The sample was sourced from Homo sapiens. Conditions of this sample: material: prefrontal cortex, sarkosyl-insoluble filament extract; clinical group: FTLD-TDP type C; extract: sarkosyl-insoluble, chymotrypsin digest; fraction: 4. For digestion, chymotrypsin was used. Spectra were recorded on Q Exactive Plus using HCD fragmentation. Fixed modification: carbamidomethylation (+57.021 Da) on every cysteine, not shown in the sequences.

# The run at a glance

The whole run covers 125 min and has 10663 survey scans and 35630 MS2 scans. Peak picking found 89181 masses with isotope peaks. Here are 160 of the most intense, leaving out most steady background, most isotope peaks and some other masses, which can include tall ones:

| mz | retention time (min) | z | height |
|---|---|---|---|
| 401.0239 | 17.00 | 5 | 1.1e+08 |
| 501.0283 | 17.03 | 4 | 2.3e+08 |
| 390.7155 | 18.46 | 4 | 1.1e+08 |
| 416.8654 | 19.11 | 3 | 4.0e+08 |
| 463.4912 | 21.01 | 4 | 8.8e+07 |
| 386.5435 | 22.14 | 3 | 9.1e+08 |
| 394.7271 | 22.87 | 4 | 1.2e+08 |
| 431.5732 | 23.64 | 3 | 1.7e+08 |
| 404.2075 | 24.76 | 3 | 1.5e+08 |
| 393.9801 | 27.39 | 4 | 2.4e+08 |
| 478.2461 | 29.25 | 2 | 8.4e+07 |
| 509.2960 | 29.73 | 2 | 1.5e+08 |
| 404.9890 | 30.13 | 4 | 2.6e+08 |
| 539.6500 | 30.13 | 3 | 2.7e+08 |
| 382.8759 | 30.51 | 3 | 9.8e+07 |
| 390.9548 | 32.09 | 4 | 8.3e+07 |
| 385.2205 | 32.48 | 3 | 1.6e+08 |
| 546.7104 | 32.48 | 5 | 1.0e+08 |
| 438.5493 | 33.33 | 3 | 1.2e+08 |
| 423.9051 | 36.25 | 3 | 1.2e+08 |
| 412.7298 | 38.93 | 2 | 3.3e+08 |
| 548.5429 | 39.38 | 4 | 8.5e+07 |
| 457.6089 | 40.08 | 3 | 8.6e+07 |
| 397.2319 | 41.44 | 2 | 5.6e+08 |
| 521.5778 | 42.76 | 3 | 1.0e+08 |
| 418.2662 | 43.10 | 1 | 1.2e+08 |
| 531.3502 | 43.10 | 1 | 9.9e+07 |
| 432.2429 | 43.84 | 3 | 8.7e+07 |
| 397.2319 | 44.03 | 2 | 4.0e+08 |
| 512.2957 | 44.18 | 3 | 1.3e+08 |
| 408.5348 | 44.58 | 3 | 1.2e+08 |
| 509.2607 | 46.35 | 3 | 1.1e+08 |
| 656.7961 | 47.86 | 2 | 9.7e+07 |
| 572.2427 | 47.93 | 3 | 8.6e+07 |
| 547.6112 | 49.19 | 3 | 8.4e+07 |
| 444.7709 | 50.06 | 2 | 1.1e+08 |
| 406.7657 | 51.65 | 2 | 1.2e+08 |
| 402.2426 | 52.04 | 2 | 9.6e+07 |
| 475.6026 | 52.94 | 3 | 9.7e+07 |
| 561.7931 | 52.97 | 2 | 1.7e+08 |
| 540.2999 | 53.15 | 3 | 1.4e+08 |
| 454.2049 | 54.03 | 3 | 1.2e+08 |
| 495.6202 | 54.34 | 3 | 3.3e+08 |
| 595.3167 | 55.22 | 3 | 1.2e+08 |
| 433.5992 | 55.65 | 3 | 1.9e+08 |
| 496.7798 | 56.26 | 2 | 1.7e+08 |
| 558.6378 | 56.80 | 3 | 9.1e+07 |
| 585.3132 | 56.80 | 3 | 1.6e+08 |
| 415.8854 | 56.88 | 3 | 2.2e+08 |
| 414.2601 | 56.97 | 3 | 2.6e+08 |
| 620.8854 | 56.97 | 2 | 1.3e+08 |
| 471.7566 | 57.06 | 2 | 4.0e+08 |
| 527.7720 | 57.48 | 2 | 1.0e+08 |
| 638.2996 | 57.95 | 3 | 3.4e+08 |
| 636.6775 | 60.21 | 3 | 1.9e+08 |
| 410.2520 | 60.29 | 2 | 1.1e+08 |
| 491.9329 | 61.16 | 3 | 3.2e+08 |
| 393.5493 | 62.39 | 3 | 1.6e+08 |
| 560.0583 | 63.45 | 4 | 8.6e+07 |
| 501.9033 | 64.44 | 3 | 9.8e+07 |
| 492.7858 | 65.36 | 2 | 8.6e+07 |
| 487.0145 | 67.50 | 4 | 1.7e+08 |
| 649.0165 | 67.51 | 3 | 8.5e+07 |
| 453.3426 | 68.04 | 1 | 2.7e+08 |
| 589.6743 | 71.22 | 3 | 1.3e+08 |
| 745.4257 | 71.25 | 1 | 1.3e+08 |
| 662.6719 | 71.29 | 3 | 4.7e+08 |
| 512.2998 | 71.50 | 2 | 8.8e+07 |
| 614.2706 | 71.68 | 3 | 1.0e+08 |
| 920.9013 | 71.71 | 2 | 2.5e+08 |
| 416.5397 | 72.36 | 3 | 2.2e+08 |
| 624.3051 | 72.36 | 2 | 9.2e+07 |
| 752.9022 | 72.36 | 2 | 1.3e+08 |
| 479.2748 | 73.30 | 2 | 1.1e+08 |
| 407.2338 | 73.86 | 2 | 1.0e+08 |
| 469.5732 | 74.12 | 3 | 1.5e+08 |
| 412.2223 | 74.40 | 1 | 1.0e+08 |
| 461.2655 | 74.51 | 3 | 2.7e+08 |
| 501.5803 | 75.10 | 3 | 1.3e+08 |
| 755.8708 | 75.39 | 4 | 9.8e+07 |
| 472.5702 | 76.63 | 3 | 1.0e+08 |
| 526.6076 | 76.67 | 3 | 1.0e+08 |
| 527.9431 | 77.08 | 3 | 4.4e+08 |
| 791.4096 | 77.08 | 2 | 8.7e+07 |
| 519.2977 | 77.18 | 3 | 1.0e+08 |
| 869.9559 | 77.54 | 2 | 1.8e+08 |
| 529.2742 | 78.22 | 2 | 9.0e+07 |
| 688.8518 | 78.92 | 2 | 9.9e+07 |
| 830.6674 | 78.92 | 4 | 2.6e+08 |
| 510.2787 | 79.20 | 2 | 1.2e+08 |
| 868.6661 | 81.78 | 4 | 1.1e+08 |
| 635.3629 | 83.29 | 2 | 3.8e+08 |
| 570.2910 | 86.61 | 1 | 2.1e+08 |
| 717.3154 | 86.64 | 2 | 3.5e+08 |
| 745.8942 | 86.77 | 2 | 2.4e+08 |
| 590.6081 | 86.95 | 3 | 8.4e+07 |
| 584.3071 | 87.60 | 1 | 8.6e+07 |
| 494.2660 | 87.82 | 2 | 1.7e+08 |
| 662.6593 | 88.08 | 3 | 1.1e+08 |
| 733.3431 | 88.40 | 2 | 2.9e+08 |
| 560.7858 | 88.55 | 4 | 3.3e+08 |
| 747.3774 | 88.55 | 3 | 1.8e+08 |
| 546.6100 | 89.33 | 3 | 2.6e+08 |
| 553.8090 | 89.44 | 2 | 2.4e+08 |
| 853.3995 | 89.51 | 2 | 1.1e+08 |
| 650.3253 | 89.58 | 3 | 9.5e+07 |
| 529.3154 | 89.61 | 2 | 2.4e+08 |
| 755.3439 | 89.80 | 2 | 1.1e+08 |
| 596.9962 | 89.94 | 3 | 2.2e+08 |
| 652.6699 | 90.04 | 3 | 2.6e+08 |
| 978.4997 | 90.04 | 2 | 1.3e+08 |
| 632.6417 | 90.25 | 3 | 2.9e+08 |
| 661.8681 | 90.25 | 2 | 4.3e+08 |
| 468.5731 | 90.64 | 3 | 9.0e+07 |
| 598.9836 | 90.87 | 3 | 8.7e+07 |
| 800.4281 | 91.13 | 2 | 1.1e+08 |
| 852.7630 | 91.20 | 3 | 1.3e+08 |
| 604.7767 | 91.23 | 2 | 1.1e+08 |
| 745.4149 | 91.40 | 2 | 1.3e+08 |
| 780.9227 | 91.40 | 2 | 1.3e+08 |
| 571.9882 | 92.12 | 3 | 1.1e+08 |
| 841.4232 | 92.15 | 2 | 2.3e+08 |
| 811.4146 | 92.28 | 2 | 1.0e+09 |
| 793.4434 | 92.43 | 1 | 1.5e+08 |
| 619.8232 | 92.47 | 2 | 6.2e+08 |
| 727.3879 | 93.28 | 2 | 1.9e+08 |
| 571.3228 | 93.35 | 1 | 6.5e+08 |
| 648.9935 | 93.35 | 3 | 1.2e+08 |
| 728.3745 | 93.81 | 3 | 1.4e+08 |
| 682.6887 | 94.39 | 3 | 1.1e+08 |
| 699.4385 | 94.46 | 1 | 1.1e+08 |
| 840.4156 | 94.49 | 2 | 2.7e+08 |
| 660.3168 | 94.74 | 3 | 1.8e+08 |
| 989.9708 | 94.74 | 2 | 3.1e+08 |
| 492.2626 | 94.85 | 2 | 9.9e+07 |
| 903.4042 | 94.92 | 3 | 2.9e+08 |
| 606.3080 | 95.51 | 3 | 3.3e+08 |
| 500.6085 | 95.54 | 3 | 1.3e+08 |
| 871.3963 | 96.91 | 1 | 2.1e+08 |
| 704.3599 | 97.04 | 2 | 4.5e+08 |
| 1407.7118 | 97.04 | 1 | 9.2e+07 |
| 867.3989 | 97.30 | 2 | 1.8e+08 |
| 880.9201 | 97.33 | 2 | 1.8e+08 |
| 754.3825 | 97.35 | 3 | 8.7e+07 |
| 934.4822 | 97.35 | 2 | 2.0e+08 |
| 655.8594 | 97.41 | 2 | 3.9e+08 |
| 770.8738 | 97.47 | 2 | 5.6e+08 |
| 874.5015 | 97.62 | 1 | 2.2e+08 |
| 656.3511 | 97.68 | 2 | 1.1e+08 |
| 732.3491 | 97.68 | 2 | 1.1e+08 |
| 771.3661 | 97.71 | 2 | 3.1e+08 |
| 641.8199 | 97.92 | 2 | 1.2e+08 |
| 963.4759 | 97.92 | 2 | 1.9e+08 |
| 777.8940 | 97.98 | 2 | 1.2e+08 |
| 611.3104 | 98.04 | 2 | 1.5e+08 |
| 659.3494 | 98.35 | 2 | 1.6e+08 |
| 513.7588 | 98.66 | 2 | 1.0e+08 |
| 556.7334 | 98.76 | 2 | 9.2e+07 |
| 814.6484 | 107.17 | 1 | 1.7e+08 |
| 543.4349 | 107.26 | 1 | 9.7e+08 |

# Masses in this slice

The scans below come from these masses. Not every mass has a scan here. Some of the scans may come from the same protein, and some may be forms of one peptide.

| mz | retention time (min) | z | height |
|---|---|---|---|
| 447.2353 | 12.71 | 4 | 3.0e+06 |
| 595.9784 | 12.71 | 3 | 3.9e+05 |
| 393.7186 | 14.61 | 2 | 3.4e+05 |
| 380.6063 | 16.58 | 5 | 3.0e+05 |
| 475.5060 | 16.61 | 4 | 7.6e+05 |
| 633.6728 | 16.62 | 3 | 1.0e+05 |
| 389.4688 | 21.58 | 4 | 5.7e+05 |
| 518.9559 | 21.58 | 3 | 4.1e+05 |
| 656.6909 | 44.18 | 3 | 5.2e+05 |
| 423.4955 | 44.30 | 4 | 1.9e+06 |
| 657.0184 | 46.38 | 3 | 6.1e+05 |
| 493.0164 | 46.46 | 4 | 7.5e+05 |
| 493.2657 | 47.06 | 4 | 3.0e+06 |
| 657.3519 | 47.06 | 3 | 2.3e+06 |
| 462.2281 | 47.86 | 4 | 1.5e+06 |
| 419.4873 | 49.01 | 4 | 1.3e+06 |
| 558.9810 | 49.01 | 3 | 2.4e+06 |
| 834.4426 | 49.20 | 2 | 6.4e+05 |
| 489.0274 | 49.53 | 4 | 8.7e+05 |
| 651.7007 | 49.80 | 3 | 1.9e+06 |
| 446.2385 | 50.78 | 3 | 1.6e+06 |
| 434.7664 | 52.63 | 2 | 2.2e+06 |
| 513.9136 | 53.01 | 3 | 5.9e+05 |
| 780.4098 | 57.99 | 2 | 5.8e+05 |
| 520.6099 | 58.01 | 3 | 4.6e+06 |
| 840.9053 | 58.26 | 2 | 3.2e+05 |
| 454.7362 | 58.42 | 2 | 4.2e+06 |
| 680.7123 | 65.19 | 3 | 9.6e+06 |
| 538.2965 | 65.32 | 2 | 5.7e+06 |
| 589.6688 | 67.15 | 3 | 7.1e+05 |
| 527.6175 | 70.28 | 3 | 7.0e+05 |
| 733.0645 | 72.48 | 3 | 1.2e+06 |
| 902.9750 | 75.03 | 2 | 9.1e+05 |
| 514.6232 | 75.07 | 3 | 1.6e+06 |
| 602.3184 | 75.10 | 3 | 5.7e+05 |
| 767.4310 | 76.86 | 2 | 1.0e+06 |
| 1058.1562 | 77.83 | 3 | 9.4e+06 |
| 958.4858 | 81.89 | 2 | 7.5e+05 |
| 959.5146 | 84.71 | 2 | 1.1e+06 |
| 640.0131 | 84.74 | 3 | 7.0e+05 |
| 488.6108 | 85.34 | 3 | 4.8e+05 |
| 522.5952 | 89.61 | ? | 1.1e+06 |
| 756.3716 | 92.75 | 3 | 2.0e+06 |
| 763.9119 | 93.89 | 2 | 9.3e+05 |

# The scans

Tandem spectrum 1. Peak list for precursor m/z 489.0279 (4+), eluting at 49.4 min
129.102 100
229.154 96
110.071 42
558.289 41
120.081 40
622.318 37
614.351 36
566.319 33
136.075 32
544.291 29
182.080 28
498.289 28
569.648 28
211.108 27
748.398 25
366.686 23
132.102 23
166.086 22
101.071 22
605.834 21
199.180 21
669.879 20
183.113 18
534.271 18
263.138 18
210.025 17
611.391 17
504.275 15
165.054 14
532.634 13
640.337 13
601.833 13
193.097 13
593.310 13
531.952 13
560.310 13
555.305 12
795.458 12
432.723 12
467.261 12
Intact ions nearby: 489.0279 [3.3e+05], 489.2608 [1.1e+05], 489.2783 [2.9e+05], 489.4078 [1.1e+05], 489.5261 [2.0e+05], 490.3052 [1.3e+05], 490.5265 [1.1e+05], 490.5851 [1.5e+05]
Leading candidate: LLQRRAAADSAGKN[Deamidated]GLTPL, probability 80%
Protein: Ankyrin-2 (ANK2, Q01484), if the peptide is right
Peak assignments: 101.071 [imm(Q)] | 132.102 [y1] | 199.180 [a2] | 229.154 [y2] | 498.289 [b9^2] | 504.275 [b15^3] | 605.834 [b12^2] | 669.879 [b13^2]

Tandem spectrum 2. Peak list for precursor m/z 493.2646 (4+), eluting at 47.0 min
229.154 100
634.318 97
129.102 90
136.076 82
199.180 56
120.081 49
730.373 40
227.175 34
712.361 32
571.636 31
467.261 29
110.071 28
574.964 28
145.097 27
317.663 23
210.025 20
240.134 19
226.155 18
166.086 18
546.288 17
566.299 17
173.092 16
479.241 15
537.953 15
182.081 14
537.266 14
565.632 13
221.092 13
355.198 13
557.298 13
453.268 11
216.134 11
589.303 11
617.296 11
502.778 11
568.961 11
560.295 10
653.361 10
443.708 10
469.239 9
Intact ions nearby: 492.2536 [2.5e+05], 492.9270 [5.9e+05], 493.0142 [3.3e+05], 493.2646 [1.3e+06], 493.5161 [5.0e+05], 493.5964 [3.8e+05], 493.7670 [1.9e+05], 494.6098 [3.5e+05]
Leading candidate: LLEKGASPHATAKN[Deamidated]GYTPL picked at isotope +1, probability 60%
Protein: Ankyrin-2 (ANK2, Q01484), if the peptide is right
Peak assignments: 110.071 [imm(H)] | 136.076 [imm(Y)] | 199.180 [a2] | 227.175 [b2] | 229.154 [y2] | 467.261 [b9^2] | 502.778 [b10^2] | 730.373 [b15-17^2]

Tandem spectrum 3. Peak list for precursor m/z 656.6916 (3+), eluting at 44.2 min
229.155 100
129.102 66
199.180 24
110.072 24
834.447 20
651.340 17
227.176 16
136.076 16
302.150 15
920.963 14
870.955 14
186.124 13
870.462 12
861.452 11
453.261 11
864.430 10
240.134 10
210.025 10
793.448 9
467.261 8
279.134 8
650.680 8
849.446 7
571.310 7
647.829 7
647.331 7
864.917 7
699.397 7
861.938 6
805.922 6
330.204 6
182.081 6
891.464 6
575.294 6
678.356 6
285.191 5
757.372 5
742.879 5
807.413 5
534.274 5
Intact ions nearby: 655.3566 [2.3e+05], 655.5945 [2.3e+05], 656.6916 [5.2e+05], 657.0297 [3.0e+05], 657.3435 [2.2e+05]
Leading candidate: LLEKGASPHATAKNGYTPL, probability 90%
Protein: Ankyrin-2 (ANK2, Q01484)
Peak assignments: 110.072 [imm(H)] | 136.076 [imm(Y)] | 186.124 [internal KG] | 199.180 [a2] | 227.176 [b2] | 229.155 [y2] | 330.204 [y3] | 467.261 [b9^2] | 650.680 [prec-18^3] | 742.879 [y15^2] | 861.452 [b17-18^2] | 861.938 [b17-17^2] | 870.462 [b17^2]

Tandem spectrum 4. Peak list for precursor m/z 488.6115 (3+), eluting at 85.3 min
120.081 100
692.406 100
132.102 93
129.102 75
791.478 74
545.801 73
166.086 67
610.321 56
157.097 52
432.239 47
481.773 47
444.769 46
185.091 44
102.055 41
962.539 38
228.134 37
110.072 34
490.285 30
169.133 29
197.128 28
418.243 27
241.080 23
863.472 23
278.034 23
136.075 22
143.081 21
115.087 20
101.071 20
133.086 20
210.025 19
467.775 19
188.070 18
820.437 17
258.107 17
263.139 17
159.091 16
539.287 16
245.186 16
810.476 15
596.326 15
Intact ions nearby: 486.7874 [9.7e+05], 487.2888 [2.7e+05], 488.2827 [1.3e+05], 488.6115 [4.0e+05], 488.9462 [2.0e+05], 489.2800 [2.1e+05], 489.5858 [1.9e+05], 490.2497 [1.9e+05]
Leading candidate: AAKEGHVGLVQELL, probability 90%
Protein: Ankyrin-2 (ANK2, Q01484)
Peak assignments: 101.071 [imm(Q)] | 102.055 [imm(E)] | 110.072 [imm(H)] | 115.087 [a2] | 132.102 [y1] | 143.081 [b2] | 245.186 [y2] | 432.239 [b9^2] | 481.773 [b10^2] | 545.801 [b11^2] | 610.321 [b12^2] | 863.472 [b9] | 962.539 [b10]

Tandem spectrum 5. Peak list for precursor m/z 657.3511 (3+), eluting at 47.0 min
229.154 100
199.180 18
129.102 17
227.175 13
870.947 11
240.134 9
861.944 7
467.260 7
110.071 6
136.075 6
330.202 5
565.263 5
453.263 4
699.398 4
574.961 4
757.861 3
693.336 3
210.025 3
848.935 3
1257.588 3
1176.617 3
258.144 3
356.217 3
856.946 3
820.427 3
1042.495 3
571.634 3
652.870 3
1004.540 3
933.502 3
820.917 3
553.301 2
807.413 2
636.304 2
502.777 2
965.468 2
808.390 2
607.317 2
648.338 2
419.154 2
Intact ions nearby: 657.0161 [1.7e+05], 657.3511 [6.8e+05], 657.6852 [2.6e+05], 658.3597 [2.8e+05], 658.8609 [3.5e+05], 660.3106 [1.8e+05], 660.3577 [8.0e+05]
Leading candidate: LLEKGASPHATAKN[Deamidated]GYTPL picked at isotope +1, probability 90%
Protein: Ankyrin-2 (ANK2, Q01484)
Peak assignments: 110.071 [imm(H)] | 136.075 [imm(Y)] | 199.180 [a2] | 227.175 [b2] | 229.154 [y2] | 240.134 [internal EK-18] | 258.144 [internal EK] | 330.202 [y3] | 356.217 [b3] | 467.260 [b9^2] | 502.777 [b10^2] | 553.301 [b11^2] | 652.870 [b13^2] | 699.398 [b7] | 807.413 [y16^2] | 820.427 [b16^2] | 861.944 [b17-18^2] | 870.947 [b17^2] | 933.502 [b9] | 1004.540 [b10] | 1176.617 [b12]

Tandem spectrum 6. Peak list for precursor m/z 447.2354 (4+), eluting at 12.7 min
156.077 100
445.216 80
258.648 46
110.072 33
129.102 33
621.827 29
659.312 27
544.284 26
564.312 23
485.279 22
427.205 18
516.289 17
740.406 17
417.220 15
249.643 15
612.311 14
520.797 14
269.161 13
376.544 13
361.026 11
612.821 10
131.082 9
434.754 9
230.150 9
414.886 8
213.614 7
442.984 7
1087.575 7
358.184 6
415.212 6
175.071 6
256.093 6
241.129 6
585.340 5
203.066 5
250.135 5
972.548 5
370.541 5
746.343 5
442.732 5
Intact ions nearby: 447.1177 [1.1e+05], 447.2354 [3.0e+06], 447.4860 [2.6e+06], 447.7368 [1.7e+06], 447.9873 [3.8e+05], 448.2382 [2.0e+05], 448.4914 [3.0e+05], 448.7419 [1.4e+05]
Leading candidate: GRGSSVDSATKKGNTALH, probability 99%
Protein: Ankyrin-2 (ANK2, Q01484)
Peak assignments: 110.072 [imm(H)] | 156.077 [y1] | 175.071 [internal SS] | 203.066 [internal DS] | 230.150 [internal TK] | 269.161 [y2] | 358.184 [b4] | 376.544 [y11^3] | 414.886 [y12^3] | 417.220 [a5] | 427.205 [b5-18] | 434.754 [y8^2] | 442.732 [prec-18^4] | 442.984 [prec-17^4] | 445.216 [b5] | 485.279 [y9^2] | 516.289 [a6] | 520.797 [y10^2] | 544.284 [b6] | 564.312 [y11^2] | 612.311 [y6] | 612.821 [y12-18^2] | 621.827 [y12^2] | 659.312 [b7] | 740.406 [y7] | 746.343 [b8]

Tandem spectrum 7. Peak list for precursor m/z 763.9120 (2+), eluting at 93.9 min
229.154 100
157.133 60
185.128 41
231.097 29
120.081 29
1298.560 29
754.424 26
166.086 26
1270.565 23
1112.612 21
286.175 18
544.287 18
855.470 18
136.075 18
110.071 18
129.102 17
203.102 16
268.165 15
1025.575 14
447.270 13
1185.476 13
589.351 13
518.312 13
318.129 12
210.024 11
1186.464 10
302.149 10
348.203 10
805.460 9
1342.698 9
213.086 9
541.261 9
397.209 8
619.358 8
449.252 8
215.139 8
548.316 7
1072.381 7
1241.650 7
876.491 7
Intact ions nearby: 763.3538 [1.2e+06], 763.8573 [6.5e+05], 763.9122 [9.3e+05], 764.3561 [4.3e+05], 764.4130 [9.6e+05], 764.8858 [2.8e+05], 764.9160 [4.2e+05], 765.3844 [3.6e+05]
Leading candidate: AITESGLTPIHVAAF, probability 99%
Protein: Ankyrin-2 (ANK2, Q01484)
Peak assignments: 110.071 [imm(H)] | 120.081 [imm(F)] | 157.133 [a2] | 166.086 [y1] | 185.128 [b2] | 203.102 [internal TE-28] | 213.086 [internal TE-18] | 215.139 [internal IT] | 231.097 [internal TE] | 268.165 [b3-18] | 286.175 [b3] | 318.129 [internal TES] | 348.203 [internal PIH] | 397.209 [b4-18] | 447.270 [internal PIHV] | 449.252 [internal TPIH] | 518.312 [internal PIHVA] | 541.261 [b6-18] | 544.287 [y5] | 754.424 [y7] | 855.470 [y8] | 1025.575 [y10] | 1112.612 [y11] | 1241.650 [y12] | 1342.698 [y13]

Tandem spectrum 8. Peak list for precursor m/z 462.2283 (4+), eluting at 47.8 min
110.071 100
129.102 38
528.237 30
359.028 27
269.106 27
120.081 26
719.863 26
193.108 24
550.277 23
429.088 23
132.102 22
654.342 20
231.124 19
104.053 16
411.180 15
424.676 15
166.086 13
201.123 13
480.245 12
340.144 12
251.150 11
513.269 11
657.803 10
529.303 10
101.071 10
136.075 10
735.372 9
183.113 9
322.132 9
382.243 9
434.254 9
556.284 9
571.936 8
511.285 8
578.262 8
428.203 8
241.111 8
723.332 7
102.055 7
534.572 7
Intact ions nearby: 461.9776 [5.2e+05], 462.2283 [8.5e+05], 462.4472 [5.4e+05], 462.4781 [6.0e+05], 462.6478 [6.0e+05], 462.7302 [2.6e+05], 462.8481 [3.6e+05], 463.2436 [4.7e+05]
Leading candidate: HMAAQGDHVECVKHLL picked at isotope +1, probability 90%
Protein: Ankyrin-2 (ANK2, Q01484)
Peak assignments: 101.071 [imm(Q)] | 102.055 [imm(E)] | 104.053 [imm(M)] | 110.071 [imm(H)] | 132.102 [y1] | 241.111 [a2] | 269.106 [b2] | 322.132 [b3-18] | 340.144 [b3] | 382.243 [y3] | 411.180 [b4] | 424.676 [b8^2] | 571.936 [b15^3]

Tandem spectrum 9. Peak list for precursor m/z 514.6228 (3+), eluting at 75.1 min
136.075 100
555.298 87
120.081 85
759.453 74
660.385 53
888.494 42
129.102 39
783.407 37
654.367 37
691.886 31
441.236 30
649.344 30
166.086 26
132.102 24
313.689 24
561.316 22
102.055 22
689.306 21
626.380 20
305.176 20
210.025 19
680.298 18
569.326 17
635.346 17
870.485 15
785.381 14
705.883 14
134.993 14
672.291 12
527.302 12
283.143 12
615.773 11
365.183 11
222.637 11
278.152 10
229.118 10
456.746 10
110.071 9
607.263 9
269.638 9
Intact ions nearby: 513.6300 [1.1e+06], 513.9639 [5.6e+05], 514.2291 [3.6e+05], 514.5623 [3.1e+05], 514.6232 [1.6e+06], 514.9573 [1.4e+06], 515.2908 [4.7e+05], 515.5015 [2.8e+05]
Leading candidate: AARAGQVEVVRCLL, probability 99%
Protein: Ankyrin-2 (ANK2, Q01484)
Peak assignments: 102.055 [imm(E)] | 132.102 [y1] | 229.118 [internal VE] | 269.638 [b6-17^2] | 278.152 [b6^2] | 527.302 [a6] | 555.298 [b6] | 561.316 [y4] | 569.326 [b11^2] | 649.344 [b12^2] | 654.367 [b7] | 660.385 [y5] | 691.886 [y12-17^2] | 705.883 [b13^2] | 759.453 [y6] | 783.407 [b8] | 870.485 [y7-18] | 888.494 [y7]

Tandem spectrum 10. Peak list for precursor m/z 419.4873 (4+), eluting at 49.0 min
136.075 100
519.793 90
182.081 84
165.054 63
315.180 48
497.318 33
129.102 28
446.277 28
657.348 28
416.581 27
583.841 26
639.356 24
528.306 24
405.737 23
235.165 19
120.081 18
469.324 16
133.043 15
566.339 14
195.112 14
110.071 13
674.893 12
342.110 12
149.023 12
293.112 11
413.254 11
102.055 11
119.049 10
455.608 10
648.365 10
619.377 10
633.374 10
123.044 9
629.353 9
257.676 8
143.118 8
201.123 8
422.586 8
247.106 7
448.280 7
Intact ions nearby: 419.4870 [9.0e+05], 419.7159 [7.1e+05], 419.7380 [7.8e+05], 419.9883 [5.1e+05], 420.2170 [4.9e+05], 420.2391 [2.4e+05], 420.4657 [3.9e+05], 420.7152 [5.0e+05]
Leading candidate: LRAARAGNLDKVVEY, probability 90%
Protein: Ankyrin-2 (ANK2, Q01484)
Peak assignments: 102.055 [imm(E)] | 136.075 [imm(Y)] | 182.081 [y1] | 293.112 [y2-18] | 405.737 [b8^2] | 422.586 [b12^3] | 455.608 [b13^3] | 519.793 [b10^2] | 583.841 [b11^2] | 633.374 [b12^2]

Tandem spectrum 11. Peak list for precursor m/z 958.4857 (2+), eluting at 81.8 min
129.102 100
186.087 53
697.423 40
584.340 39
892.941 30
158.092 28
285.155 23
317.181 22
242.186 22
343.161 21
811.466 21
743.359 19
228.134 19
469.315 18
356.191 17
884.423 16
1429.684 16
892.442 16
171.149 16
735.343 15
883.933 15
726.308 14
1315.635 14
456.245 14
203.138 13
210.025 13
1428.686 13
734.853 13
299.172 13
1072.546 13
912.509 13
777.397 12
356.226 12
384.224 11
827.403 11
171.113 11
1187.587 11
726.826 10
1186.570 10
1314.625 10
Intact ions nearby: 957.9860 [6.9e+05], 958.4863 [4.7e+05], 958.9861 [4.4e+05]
Leading candidate: LKGGIDINTCNQNGLNAL picked at isotope +1, probability 98%
Protein: Ankyrin-2 (ANK2, Q01484)
Peak assignments: 158.092 [internal NA-28] | 171.113 [internal GI] | 186.087 [internal NA] | 203.138 [y2] | 228.134 [internal IN] | 242.186 [b2] | 285.155 [internal NGL] | 299.172 [y3-18] | 317.181 [y3] | 343.161 [internal DIN] | 356.191 [internal GLNA] | 356.226 [b4] | 456.245 [internal IDIN] | 469.315 [b5] | 584.340 [b6] | 697.423 [b7] | 734.853 [b14-17^2] | 743.359 [b14^2] | 811.466 [b8] | 883.933 [b17-17^2] | 892.442 [b17^2] | 892.941 [y17-17^2] | 912.509 [b9] | 1072.546 [b10] | 1428.686 [b13] | 1429.684 [b13 M+1]

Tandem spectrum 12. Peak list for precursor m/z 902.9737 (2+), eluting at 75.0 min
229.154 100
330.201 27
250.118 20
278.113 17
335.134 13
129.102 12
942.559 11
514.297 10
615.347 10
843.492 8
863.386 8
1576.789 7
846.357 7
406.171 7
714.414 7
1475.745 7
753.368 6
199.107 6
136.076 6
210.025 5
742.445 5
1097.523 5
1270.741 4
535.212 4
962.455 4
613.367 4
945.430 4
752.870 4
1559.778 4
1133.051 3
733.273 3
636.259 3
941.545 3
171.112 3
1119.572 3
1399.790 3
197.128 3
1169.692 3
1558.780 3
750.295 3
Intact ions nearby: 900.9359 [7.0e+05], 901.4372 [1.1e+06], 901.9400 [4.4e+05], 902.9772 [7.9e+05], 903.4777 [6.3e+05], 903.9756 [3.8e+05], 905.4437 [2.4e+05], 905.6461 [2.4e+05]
Leading candidate: NYGAETNIVTKQGVTPL, probability 99%
Protein: Ankyrin-2 (ANK2, Q01484)
Peak assignments: 136.076 [imm(Y)] | 171.112 [internal TP-28] | 199.107 [internal TP] | 229.154 [y2] | 250.118 [a2] | 278.113 [b2] | 330.201 [y3] | 335.134 [b3] | 406.171 [b4] | 535.212 [b5] | 636.259 [b6] | 733.273 [b7-17] | 742.445 [y7] | 750.295 [b7] | 843.492 [y8] | 846.357 [b8-17] | 863.386 [b8] | 942.559 [y9] | 945.430 [b9-17] | 962.455 [b9] | 1169.692 [y11] | 1270.741 [y12] | 1475.745 [b14] | 1558.780 [b15-18] | 1559.778 [b15-17] | 1576.789 [b15]

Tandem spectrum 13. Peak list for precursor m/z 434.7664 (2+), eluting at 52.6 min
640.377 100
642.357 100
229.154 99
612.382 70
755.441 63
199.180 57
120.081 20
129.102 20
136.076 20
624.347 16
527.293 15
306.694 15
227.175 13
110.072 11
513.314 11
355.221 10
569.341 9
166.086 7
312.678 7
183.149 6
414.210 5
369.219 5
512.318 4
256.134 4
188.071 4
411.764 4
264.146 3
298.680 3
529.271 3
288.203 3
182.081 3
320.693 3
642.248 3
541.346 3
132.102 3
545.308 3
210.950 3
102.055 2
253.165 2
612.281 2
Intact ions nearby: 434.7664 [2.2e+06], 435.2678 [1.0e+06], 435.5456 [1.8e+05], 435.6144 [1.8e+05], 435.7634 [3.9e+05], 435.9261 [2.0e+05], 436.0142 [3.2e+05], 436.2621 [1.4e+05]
Leading candidate: LLERGAPL, probability 98%
Protein: Ankyrin-2 (ANK2, Q01484)
Peak assignments: 102.055 [imm(E)] | 132.102 [y1] | 199.180 [a2] | 227.175 [b2] | 229.154 [y2] | 312.678 [y6-18^2] | 320.693 [b6^2] | 369.219 [b7^2] | 414.210 [internal ERGA] | 512.318 [b4] | 513.314 [y5] | 541.346 [a5] | 569.341 [b5] | 612.382 [a6] | 624.347 [y6-18] | 640.377 [b6] | 642.357 [y6] | 755.441 [y7]

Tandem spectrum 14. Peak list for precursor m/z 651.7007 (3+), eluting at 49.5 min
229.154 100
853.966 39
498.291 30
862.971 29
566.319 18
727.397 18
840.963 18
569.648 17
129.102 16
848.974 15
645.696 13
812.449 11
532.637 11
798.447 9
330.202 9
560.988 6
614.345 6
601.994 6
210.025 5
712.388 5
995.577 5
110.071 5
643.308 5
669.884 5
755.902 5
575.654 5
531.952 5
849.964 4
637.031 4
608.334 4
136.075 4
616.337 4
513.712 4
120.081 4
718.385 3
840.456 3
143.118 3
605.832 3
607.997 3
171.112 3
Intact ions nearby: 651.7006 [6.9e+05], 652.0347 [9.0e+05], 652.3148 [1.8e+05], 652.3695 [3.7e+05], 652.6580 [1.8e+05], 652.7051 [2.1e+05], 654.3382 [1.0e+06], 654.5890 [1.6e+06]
Leading candidate: LLQRRAAADSAGKN[Deamidated]GLTPL, probability 90%
Protein: Ankyrin-2 (ANK2, Q01484)
Peak assignments: 143.118 [internal GL-28] | 171.112 [internal GL] | 229.154 [y2] | 330.202 [y3] | 498.291 [b9^2] | 605.832 [b12^2] | 645.696 [prec-18^3] | 669.884 [b13^2] | 718.385 [b14-18^2] | 727.397 [b14^2] | 755.902 [b15^2] | 812.449 [b16^2] | 853.966 [b17-18^2] | 862.971 [b17^2] | 995.577 [b9]

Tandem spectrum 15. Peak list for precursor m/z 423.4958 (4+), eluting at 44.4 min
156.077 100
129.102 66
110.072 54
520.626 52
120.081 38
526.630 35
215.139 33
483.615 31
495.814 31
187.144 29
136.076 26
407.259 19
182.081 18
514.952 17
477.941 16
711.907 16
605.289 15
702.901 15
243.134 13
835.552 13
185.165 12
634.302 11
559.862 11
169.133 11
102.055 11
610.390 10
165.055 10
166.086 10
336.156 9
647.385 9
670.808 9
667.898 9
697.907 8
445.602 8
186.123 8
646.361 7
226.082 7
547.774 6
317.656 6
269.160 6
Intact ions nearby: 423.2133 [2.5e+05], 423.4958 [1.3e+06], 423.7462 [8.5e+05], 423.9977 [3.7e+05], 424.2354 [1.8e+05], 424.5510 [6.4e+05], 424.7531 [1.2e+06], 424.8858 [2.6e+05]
Leading candidate: LENDTKGKVRLPALH, probability 99%
Protein: Ankyrin-2 (ANK2, Q01484) (or a close relative)
Peak assignments: 102.055 [imm(E)] | 110.072 [imm(H)] | 156.077 [y1] | 186.123 [internal KG] | 215.139 [a2] | 243.134 [b2] | 269.160 [y2] | 407.259 [y11^3] | 445.602 [y12^3] | 483.615 [y13^3] | 495.814 [y9^2] | 526.630 [y14^3] | 559.862 [y10^2] | 610.390 [y11^2] | 667.898 [y12^2] | 702.901 [b13-18^2] | 711.907 [b13^2]

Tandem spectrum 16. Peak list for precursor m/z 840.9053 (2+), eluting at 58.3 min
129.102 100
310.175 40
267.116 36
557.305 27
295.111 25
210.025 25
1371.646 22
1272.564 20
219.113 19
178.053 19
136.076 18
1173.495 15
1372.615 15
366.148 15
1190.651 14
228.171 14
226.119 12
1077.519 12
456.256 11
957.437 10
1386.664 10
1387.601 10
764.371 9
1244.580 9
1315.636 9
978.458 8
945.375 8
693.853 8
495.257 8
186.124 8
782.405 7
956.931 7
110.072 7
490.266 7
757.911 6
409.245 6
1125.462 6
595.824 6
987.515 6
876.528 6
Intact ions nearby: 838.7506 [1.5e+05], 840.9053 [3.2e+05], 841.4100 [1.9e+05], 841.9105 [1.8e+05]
Leading candidate: YMAAQENHIDVVKY, probability 99%
Protein: Ankyrin-2 (ANK2, Q01484)
Peak assignments: 110.072 [imm(H)] | 136.076 [imm(Y)] | 267.116 [a2] | 295.111 [b2] | 310.175 [y2] | 366.148 [b3] | 409.245 [y3] | 693.853 [y12^2] | 945.375 [b8] | 987.515 [y8] | 1173.495 [b10] | 1272.564 [b11] | 1371.646 [b12]

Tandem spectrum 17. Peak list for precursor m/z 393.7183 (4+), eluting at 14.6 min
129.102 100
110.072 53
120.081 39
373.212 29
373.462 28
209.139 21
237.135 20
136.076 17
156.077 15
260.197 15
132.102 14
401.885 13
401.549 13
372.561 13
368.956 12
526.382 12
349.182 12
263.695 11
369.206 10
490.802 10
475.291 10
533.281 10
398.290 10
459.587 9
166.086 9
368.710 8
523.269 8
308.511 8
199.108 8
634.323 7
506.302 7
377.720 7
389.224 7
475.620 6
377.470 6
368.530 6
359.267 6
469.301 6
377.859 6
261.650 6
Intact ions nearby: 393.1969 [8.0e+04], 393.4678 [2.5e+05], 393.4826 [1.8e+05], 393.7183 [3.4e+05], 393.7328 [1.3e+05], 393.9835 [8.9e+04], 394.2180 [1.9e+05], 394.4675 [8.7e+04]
Leading candidate: HVASKRGNTNM[Oxidation]VKL picked at isotope +1, probability 90%
Protein: Ankyrin-2 (ANK2, Q01484)
Peak assignments: 110.072 [imm(H)] | 132.102 [y1] | 209.139 [a2] | 237.135 [b2] | 260.197 [y2] | 359.267 [y3] | 368.710 [b7^2] | 377.470 [prec-64^4] | 377.720 [prec-64^4 M+1] | 506.302 [y4] | 533.281 [b10^2]

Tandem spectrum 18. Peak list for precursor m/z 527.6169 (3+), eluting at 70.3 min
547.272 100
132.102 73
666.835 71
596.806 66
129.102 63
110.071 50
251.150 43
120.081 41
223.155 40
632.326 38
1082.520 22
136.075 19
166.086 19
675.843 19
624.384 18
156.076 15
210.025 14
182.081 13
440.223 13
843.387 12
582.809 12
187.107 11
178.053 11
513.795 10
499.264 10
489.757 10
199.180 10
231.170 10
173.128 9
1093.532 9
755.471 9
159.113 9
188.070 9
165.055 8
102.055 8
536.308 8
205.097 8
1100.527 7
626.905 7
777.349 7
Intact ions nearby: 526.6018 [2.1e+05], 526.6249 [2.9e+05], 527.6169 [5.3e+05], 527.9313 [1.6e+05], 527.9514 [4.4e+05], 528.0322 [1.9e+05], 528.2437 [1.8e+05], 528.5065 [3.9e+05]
Leading candidate: HISAREGQVDVASVL, probability 99%
Protein: Ankyrin-2 (ANK2, Q01484)
Peak assignments: 102.055 [imm(E)] | 110.071 [imm(H)] | 132.102 [y1] | 159.113 [internal SV-28] | 187.107 [internal SV] | 223.155 [a2] | 231.170 [y2] | 251.150 [b2] | 440.223 [b8^2] | 489.757 [b9^2] | 547.272 [b10^2] | 596.806 [b11^2] | 632.326 [b12^2] | 666.835 [b13-18^2] | 675.843 [b13^2] | 1093.532 [b10]

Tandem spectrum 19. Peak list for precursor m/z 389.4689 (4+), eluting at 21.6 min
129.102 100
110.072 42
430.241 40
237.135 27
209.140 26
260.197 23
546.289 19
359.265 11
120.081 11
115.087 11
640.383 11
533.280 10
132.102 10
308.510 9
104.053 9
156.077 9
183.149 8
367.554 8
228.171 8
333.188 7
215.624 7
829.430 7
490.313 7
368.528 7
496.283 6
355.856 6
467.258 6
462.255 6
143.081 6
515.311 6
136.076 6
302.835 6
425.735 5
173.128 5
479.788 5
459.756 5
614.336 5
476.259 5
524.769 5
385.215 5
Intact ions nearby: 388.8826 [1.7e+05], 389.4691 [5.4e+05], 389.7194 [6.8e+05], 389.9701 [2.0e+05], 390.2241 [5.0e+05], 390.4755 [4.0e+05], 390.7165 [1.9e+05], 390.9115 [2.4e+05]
Leading candidate: HVASKRGNTNMVKL, probability 99%
Protein: Ankyrin-2 (ANK2, Q01484)
Peak assignments: 104.053 [imm(M)] | 110.072 [imm(H)] | 132.102 [y1] | 209.140 [a2] | 237.135 [b2] | 260.197 [y2] | 355.856 [b10^3] | 359.265 [y3] | 385.215 [prec-17^4] | 425.735 [b8^2] | 467.258 [b9-18^2] | 476.259 [b9^2] | 524.769 [b10-17^2] | 533.280 [b10^2]

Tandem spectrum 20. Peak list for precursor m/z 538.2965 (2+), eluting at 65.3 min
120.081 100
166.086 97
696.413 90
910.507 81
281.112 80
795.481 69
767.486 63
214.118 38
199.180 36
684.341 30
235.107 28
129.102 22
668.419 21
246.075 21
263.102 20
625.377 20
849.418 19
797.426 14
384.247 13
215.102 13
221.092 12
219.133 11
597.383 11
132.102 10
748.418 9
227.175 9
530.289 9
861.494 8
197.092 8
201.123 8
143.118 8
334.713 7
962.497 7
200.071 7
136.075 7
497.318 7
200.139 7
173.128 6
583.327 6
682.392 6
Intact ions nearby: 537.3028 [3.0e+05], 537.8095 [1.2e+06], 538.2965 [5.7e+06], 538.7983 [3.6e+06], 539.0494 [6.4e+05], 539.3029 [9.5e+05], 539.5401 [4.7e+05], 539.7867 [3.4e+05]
Leading candidate: LLNRGAAVDF, probability 99%
Protein: Ankyrin-2 (ANK2, Q01484)
Peak assignments: 120.081 [imm(F)] | 166.086 [y1] | 199.180 [a2] | 215.102 [internal VD] | 227.175 [b2] | 263.102 [y2-18] | 281.112 [y2] | 497.318 [b4] | 597.383 [a6] | 625.377 [b6] | 668.419 [a7] | 696.413 [b7] | 767.486 [a8] | 795.481 [b8] | 849.418 [y8] | 910.507 [b9] | 962.497 [y9]

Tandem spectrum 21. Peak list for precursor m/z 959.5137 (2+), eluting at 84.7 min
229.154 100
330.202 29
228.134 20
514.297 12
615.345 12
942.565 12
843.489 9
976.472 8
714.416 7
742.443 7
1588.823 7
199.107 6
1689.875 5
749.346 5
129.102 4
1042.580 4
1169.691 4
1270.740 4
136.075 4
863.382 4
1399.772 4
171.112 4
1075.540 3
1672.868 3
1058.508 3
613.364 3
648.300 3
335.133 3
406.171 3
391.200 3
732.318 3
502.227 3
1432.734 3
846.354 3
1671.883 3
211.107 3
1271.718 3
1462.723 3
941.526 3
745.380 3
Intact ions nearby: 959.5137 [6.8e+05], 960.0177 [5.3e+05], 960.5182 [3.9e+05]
Relative to scan 12, this peptide measures about 113.08 Da heavier. Shared peaks include scan 12's y2, y3, y7, y8, y9, y11 and y12. Shifted by that mass: scan 12's b2 to 391.200 (b3 here), b5 to 648.300 (b6 here), b6 to 749.346 (b7 here), b7 to 863.382 (b8 here), b8 to 976.472 (b9 here).
Leading candidate: LNYGAETNIVTKQGVTPL, probability 99%
Protein: Ankyrin-2 (ANK2, Q01484)
Peak assignments: 136.075 [imm(Y)] | 171.112 [internal TP-28] | 199.107 [internal TP] | 211.107 [b2-17] | 228.134 [b2] | 229.154 [y2] | 330.202 [y3] | 335.133 [internal NYG] | 391.200 [b3] | 406.171 [internal NYGA] | 502.227 [b5-17] | 648.300 [b6] | 732.318 [b7-17] | 742.443 [y7] | 745.380 [b14^2] | 749.346 [b7] | 843.489 [y8] | 846.354 [b8-17] | 863.382 [b8] | 942.565 [y9] | 976.472 [b9] | 1058.508 [b10-17] | 1075.540 [b10] | 1169.691 [y11] | 1270.740 [y12] | 1399.772 [y13] | 1432.734 [b13] | 1588.823 [b15] | 1671.883 [b16-18] | 1672.868 [b16-17] | 1689.875 [b16]

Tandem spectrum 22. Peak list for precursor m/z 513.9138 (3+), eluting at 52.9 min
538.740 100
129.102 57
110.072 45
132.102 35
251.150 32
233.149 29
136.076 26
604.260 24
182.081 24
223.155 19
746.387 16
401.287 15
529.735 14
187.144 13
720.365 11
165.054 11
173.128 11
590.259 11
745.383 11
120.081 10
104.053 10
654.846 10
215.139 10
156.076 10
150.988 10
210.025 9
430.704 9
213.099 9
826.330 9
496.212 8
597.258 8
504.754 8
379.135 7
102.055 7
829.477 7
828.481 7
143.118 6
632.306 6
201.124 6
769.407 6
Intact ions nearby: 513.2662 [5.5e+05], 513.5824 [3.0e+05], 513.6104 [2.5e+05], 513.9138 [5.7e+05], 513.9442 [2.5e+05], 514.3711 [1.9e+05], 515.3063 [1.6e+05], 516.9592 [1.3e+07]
Leading candidate: HLASQEGHTDMVTL picked at isotope +1, probability 90%
Protein: Ankyrin-2 (ANK2, Q01484)
Peak assignments: 102.055 [imm(E)] | 104.053 [imm(M)] | 110.072 [imm(H)] | 132.102 [y1] | 173.128 [internal VT-28] | 201.124 [internal VT] | 215.139 [y2-18] | 223.155 [a2] | 233.149 [y2] | 251.150 [b2] | 430.704 [b8^2] | 529.735 [b10-18^2] | 538.740 [b10^2] | 604.260 [b11^2]

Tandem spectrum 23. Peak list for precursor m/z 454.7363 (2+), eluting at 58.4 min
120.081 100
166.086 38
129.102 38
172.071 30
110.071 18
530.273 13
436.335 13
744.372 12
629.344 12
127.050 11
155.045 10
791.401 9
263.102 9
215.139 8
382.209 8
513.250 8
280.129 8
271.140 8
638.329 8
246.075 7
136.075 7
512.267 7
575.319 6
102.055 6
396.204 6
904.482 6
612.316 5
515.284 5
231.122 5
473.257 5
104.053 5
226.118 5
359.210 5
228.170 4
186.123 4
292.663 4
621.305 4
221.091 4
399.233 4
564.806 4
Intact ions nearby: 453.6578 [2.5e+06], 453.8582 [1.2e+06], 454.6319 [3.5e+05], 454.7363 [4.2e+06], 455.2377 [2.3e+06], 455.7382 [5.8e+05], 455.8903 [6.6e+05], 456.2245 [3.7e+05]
Leading candidate: GNVKMVNF, probability 99%
Protein: Ankyrin-2 (ANK2, Q01484)
Peak assignments: 104.053 [imm(M)] | 120.081 [imm(F)] | 155.045 [b2-17] | 166.086 [y1] | 172.071 [b2] | 228.170 [internal VK] | 263.102 [y2-17] | 271.140 [b3] | 280.129 [y2] | 359.210 [internal VKM] | 382.209 [b4-17] | 399.233 [b4] | 512.267 [b5-18] | 513.250 [b5-17] | 530.273 [b5] | 612.316 [b6-17] | 621.305 [y5-17] | 629.344 [b6] | 638.329 [y5]

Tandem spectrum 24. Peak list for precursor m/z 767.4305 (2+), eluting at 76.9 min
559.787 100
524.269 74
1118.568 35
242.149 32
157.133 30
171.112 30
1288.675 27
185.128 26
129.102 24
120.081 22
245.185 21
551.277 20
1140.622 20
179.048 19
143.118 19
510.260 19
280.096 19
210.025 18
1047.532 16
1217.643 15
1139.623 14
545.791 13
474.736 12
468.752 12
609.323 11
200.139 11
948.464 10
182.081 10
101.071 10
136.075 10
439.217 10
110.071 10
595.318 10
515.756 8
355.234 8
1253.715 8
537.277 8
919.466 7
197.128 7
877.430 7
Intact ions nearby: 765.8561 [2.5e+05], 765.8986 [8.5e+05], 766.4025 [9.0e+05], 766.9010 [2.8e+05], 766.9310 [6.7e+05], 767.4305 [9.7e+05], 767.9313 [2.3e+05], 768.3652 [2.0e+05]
Leading candidate: AVALQQGHNQAVAIL picked at isotope +1, probability 99%
Protein: Ankyrin-2 (ANK2, Q01484)
Peak assignments: 101.071 [imm(Q)] | 110.071 [imm(H)] | 143.118 [a2] | 157.133 [internal AL-28] | 171.112 [b2] | 185.128 [internal AL] | 242.149 [b3] | 245.185 [y2] | 355.234 [b4] | 515.756 [b10-17^2] | 524.269 [b10^2] | 551.277 [b11-17^2] | 559.787 [b11^2] | 609.323 [b12^2] | 919.466 [b9] | 1047.532 [b10] | 1118.568 [b11] | 1217.643 [b12] | 1288.675 [b13]

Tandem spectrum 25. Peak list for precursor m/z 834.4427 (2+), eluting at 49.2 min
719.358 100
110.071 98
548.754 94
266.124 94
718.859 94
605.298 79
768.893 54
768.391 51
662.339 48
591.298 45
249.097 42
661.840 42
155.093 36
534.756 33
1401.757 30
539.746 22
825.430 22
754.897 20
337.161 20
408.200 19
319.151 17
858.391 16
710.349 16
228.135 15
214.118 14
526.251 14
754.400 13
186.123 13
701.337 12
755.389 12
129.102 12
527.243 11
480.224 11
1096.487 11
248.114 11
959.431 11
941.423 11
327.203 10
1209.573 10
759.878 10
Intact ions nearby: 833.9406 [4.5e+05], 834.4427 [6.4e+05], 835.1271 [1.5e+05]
Leading candidate: HQAAQQGHTHIINVL picked at isotope +1, probability 99%
Protein: Ankyrin-2 (ANK2, Q01484) (or a close relative)
Peak assignments: 110.071 [imm(H)] | 186.123 [internal NV-28] | 214.118 [internal NV] | 228.135 [internal IN] | 248.114 [b2-18] | 249.097 [b2-17] | 266.124 [b2] | 319.151 [b3-18] | 327.203 [y3-18] | 337.161 [b3] | 408.200 [b4] | 480.224 [b9^2] | 539.746 [b10-18^2] | 548.754 [b10^2] | 605.298 [b11^2] | 661.840 [b12^2] | 662.339 [b12^2 M+1] | 710.349 [b13-17^2] | 718.859 [b13^2] | 719.358 [b13^2 M+1] | 759.878 [b14-17^2] | 768.391 [b14^2] | 768.893 [b14^2 M+1] | 825.430 [prec-17^2] | 858.391 [b8] | 941.423 [b9-18] | 959.431 [b9] | 1096.487 [b10] | 1209.573 [b11] | 1401.757 [y13]

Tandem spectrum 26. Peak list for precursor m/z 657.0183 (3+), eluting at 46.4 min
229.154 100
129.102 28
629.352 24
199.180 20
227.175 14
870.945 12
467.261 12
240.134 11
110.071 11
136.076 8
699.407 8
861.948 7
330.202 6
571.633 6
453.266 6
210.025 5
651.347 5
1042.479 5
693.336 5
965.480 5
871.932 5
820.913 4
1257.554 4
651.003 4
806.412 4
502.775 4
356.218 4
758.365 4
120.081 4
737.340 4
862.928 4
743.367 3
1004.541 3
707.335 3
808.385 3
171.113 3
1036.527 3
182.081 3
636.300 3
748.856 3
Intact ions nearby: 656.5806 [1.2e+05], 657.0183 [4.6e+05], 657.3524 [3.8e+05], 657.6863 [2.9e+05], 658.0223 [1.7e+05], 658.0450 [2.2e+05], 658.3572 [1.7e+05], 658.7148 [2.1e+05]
Relative to scan 3, this peptide measures about 0.98 Da heavier. The peaks in common include scan 3's b2, b9^2, y2 and y3. Shifted by that mass, divided by the ion's charge: scan 3's b17^2 to 870.945, y15^2 to 743.367.
Leading candidate: LLEKGASPHATAKN[Deamidated]GYTPL, probability 85%
Protein: Ankyrin-2 (ANK2, Q01484)
Peak assignments: 110.071 [imm(H)] | 136.076 [imm(Y)] | 199.180 [a2] | 227.175 [b2] | 229.154 [y2] | 330.202 [y3] | 356.218 [b3] | 467.261 [b9^2] | 502.775 [b10^2] | 651.003 [prec-18^3] | 651.347 [prec-17^3] | 699.407 [b7] | 743.367 [y15^2] | 861.948 [b17-18^2] | 862.928 [y17-18^2] | 870.945 [b17^2] | 871.932 [y17^2] | 965.480 [y9] | 1004.541 [b10] | 1036.527 [y10]

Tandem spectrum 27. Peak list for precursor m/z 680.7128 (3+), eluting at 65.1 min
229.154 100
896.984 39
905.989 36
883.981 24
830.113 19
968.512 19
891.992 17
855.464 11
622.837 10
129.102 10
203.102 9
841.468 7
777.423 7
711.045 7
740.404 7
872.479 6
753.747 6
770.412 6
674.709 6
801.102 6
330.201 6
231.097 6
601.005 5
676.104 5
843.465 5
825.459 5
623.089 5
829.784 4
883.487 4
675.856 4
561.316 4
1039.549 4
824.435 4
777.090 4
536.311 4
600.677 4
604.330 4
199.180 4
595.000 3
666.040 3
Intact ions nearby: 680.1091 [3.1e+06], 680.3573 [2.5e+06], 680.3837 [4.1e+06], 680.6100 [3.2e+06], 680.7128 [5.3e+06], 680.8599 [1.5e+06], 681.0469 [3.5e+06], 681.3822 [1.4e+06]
Leading candidate: LLDRGGQIDAKTRDGLTPL picked at isotope +1, probability 90%
Protein: Ankyrin-2 (ANK2, Q01484)
Peak assignments: 199.180 [a2] | 229.154 [y2] | 330.201 [y3] | 536.311 [y10^2] | 740.404 [b7] | 770.412 [b14^2] | 855.464 [b16^2] | 872.479 [y8] | 896.984 [b17-18^2] | 905.989 [b17^2] | 968.512 [b9] | 1039.549 [b10]

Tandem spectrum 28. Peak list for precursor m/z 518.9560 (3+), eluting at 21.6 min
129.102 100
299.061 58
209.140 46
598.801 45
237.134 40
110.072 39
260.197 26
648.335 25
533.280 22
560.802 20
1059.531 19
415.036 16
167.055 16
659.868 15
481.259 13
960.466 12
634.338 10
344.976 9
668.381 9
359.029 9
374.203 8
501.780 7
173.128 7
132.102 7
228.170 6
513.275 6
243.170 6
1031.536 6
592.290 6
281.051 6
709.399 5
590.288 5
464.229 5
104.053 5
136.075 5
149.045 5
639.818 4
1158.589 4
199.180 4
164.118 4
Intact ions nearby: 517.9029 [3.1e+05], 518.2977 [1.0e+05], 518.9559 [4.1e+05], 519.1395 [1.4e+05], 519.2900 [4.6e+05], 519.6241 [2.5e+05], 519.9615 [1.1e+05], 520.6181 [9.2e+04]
Same neutral mass as scan 19, in a different charge state and at about the same time. Recurring here: scan 19's b2, b10^2, y1 and y2.
Leading candidate: HVASKRGNTNMVKL, probability 90%
Protein: Ankyrin-2 (ANK2, Q01484)
Peak assignments: 104.053 [imm(M)] | 110.072 [imm(H)] | 132.102 [y1] | 209.140 [a2] | 228.170 [internal VK] | 237.134 [b2] | 243.170 [y2-17] | 260.197 [y2] | 513.275 [prec-17^3] | 533.280 [b10^2] | 590.288 [b11-17^2] | 598.801 [b11^2] | 639.818 [b12-17^2] | 648.335 [b12^2] | 659.868 [y12^2] | 709.399 [y13^2]

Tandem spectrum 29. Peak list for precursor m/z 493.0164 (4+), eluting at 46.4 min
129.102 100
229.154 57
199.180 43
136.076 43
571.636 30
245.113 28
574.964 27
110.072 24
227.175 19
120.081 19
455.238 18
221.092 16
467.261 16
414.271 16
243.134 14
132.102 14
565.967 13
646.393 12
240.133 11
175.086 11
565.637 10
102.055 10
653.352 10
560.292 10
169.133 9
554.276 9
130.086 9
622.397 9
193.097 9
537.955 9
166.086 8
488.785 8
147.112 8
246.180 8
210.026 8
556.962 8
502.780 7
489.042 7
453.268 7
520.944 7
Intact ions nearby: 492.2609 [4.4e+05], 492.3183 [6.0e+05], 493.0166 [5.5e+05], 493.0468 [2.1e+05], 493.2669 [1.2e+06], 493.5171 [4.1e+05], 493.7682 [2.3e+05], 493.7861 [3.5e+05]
Same neutral mass as scan 26, at another charge and at about the same time. The peaks in common include that scan's b2, b9^2, b10^2 and y2.
Leading candidate: LLEKGASPHATAKN[Deamidated]GYTPL, probability 70% or LLEKGASPHATAKNGYTPL picked at isotope +1, probability 5%
A deamidated peptide is hard to tell from a heavier isotope of the unmodified one.
Protein: Ankyrin-2 (ANK2, Q01484), if the peptide is right
Peak assignments for the leading candidate: 102.055 [imm(E)] | 110.072 [imm(H)] | 132.102 [y1] | 136.076 [imm(Y)] | 199.180 [a2] | 227.175 [b2] | 229.154 [y2] | 467.261 [b9^2] | 502.780 [b10^2]

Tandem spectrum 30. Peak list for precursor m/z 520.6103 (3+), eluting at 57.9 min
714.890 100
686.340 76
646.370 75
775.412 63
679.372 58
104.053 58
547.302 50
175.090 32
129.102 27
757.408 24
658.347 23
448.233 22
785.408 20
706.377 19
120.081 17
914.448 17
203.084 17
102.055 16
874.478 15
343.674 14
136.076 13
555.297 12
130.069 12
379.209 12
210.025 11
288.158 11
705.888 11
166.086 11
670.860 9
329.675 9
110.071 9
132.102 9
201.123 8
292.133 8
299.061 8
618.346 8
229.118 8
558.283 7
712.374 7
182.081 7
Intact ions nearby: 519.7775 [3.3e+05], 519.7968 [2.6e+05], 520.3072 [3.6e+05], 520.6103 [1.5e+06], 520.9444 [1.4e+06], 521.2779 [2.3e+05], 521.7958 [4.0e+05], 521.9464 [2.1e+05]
Leading candidate: MAARAGQVEVVRCL, probability 99%
Protein: Ankyrin-2 (ANK2, Q01484)
Peak assignments: 102.055 [imm(E)] | 104.053 [imm(M)] | 132.102 [y1] | 175.090 [a2] | 201.123 [internal VE-28] | 203.084 [b2] | 229.118 [internal VE] | 292.133 [y2] | 343.674 [b7^2] | 448.233 [y3] | 547.302 [y4] | 558.283 [b6] | 646.370 [y5] | 658.347 [a7] | 670.860 [y12-17^2] | 679.372 [y12^2] | 686.340 [b7] | 705.888 [y13-18^2] | 706.377 [y13-17^2] | 714.890 [y13^2] | 757.408 [y6-18] | 775.412 [y6] | 785.408 [b8] | 874.478 [y7] | 914.448 [b9]

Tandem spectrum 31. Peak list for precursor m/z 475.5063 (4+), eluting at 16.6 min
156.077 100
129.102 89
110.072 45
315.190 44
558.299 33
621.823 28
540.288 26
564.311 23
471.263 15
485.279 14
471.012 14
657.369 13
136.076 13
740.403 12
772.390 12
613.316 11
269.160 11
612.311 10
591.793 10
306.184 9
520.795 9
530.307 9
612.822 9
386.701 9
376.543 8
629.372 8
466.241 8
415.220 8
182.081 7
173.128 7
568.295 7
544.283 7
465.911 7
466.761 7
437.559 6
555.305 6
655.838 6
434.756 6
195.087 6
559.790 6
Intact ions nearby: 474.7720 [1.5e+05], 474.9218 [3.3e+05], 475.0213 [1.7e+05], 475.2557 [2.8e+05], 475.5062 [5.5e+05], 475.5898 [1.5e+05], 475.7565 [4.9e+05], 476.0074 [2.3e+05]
Relative to scan 6, the neutral mass is about 113.08 Da heavier. Shared peaks include that scan's y6, y7, y8^2, y9^2, y10^2, y11^2, y11^3 and y12^2. Moved by the same mass: scan 6's b4 to 471.263 (b5 here), b5 to 558.299 (b6 here), b6 to 657.369 (b7 here), b7 to 772.390 (b8 here).
Leading candidate: LGRGSSVDSATKKGNTALH, probability 99%
Protein: Ankyrin-2 (ANK2, Q01484)
Peak assignments: 110.072 [imm(H)] | 156.077 [y1] | 269.160 [y2] | 376.543 [y11^3] | 386.701 [b8^2] | 434.756 [y8^2] | 471.263 [b5] | 485.279 [y9^2] | 520.795 [y10^2] | 530.307 [a6] | 540.288 [b6-18] | 544.283 [b17^3] | 555.305 [y11-18^2] | 558.299 [b6] | 564.311 [y11^2] | 612.311 [y6] | 612.822 [y12-18^2] | 613.316 [y12-17^2] | 621.823 [y12^2] | 629.372 [a7] | 657.369 [b7] | 740.403 [y7] | 772.390 [b8]

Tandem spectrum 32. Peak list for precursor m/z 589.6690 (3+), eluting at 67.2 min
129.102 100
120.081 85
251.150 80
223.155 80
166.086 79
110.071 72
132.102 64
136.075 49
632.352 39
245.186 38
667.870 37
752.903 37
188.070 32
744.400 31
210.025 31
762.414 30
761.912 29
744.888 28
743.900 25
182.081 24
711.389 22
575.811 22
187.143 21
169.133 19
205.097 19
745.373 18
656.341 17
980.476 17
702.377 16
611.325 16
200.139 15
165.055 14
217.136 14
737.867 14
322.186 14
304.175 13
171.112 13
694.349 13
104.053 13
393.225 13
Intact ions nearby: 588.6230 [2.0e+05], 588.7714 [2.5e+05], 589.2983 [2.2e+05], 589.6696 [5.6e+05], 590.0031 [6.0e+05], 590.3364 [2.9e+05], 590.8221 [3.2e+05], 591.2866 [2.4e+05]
Leading candidate: HIAAKKNQMQIASTLL, probability 99%
Protein: Ankyrin-2 (ANK2, Q01484)
Peak assignments: 104.053 [imm(M)] | 110.071 [imm(H)] | 132.102 [y1] | 200.139 [internal AK] | 223.155 [a2] | 245.186 [y2] | 251.150 [b2] | 304.175 [b3-18] | 322.186 [b3] | 393.225 [b4] | 575.811 [b10^2] | 632.352 [b11^2] | 667.870 [b12^2] | 702.377 [b13-18^2] | 711.389 [b13^2] | 752.903 [b14-18^2] | 761.912 [b14^2] | 762.414 [b14^2 M+1]

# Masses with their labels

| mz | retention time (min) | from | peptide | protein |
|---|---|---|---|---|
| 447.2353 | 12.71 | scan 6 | GRGSSVDSATKKGNTALH | ANK2 |
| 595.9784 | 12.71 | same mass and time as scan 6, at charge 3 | GRGSSVDSATKKGNTALH | ANK2 |
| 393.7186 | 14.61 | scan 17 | HVASKRGNTNM[Oxidation]VKL picked at isotope +1 | ANK2 |
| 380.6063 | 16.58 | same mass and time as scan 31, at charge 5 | LGRGSSVDSATKKGNTALH | ANK2 |
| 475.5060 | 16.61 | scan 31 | LGRGSSVDSATKKGNTALH | ANK2 |
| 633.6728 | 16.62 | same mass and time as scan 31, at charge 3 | LGRGSSVDSATKKGNTALH | ANK2 |
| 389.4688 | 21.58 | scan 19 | HVASKRGNTNMVKL | ANK2 |
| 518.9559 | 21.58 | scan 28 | HVASKRGNTNMVKL | ANK2 |
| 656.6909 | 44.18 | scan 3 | LLEKGASPHATAKNGYTPL | ANK2 |
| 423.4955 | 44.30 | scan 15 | LENDTKGKVRLPALH | ANK2 (or a close relative) |
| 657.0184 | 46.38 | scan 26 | LLEKGASPHATAKN[Deamidated]GYTPL | ANK2 |
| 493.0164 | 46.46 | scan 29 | LLEKGASPHATAKN[Deamidated]GYTPL (uncertain) | ANK2, if the peptide is right |
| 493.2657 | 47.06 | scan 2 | LLEKGASPHATAKN[Deamidated]GYTPL picked at isotope +1 (uncertain) | ANK2, if the peptide is right |
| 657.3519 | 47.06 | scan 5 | LLEKGASPHATAKN[Deamidated]GYTPL picked at isotope +1 | ANK2 |
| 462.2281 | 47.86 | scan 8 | HMAAQGDHVECVKHLL picked at isotope +1 | ANK2 |
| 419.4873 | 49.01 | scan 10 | LRAARAGNLDKVVEY | ANK2 |
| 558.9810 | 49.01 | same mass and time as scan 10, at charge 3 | LRAARAGNLDKVVEY | ANK2 |
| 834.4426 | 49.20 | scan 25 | HQAAQQGHTHIINVL picked at isotope +1 | ANK2 (or a close relative) |
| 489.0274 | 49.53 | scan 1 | LLQRRAAADSAGKN[Deamidated]GLTPL (uncertain) | ANK2, if the peptide is right |
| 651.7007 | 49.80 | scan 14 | LLQRRAAADSAGKN[Deamidated]GLTPL | ANK2 |
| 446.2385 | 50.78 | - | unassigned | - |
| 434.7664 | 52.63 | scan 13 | LLERGAPL | ANK2 |
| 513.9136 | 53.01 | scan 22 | HLASQEGHTDMVTL picked at isotope +1 | ANK2 |
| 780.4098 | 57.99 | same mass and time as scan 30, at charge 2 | MAARAGQVEVVRCL | ANK2 |
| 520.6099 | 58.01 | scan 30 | MAARAGQVEVVRCL | ANK2 |
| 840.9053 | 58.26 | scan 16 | YMAAQENHIDVVKY | ANK2 |
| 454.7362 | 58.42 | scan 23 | GNVKMVNF | ANK2 |
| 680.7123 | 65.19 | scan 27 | LLDRGGQIDAKTRDGLTPL picked at isotope +1 | ANK2 |
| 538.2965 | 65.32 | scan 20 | LLNRGAAVDF | ANK2 |
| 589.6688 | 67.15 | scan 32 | HIAAKKNQMQIASTLL | ANK2 |
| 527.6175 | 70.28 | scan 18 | HISAREGQVDVASVL | ANK2 |
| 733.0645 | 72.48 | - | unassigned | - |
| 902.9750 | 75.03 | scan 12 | NYGAETNIVTKQGVTPL | ANK2 |
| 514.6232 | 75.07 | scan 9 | AARAGQVEVVRCLL | ANK2 |
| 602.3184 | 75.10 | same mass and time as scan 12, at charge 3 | NYGAETNIVTKQGVTPL | ANK2 |
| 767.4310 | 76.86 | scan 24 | AVALQQGHNQAVAIL picked at isotope +1 | ANK2 |
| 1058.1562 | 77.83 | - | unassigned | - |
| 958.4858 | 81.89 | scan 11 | LKGGIDINTCNQNGLNAL picked at isotope +1 | ANK2 |
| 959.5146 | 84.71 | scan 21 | LNYGAETNIVTKQGVTPL | ANK2 |
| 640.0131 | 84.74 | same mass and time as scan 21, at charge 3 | LNYGAETNIVTKQGVTPL | ANK2 |
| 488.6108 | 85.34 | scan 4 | AAKEGHVGLVQELL | ANK2 |
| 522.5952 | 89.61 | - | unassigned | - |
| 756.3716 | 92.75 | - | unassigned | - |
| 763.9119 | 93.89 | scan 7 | AITESGLTPIHVAAF | ANK2 |

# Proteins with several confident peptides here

- Scans 3, 4, 5, 6, 7, 8, 9, 10, 11, 12, 13, 14, 15, 16, 17, 18, 19, 20, 21, 22, 23, 24, 25, 26, 27, 28, 30, 31 and 32: 25 peptides of Ankyrin-2 (ANK2, Q01484). These scans cover residues 36-68, 71-102, 135-148, 168-197, 252-261, 271-303, 318-325, 337-352, 426-440, 470-484, 535-549, 582-600, 615-680, 739-746 and 766-780 of its 3957 residues. 2 of the peptides could also come from a close relative. Scans 1, 2 and 29 may belong here too.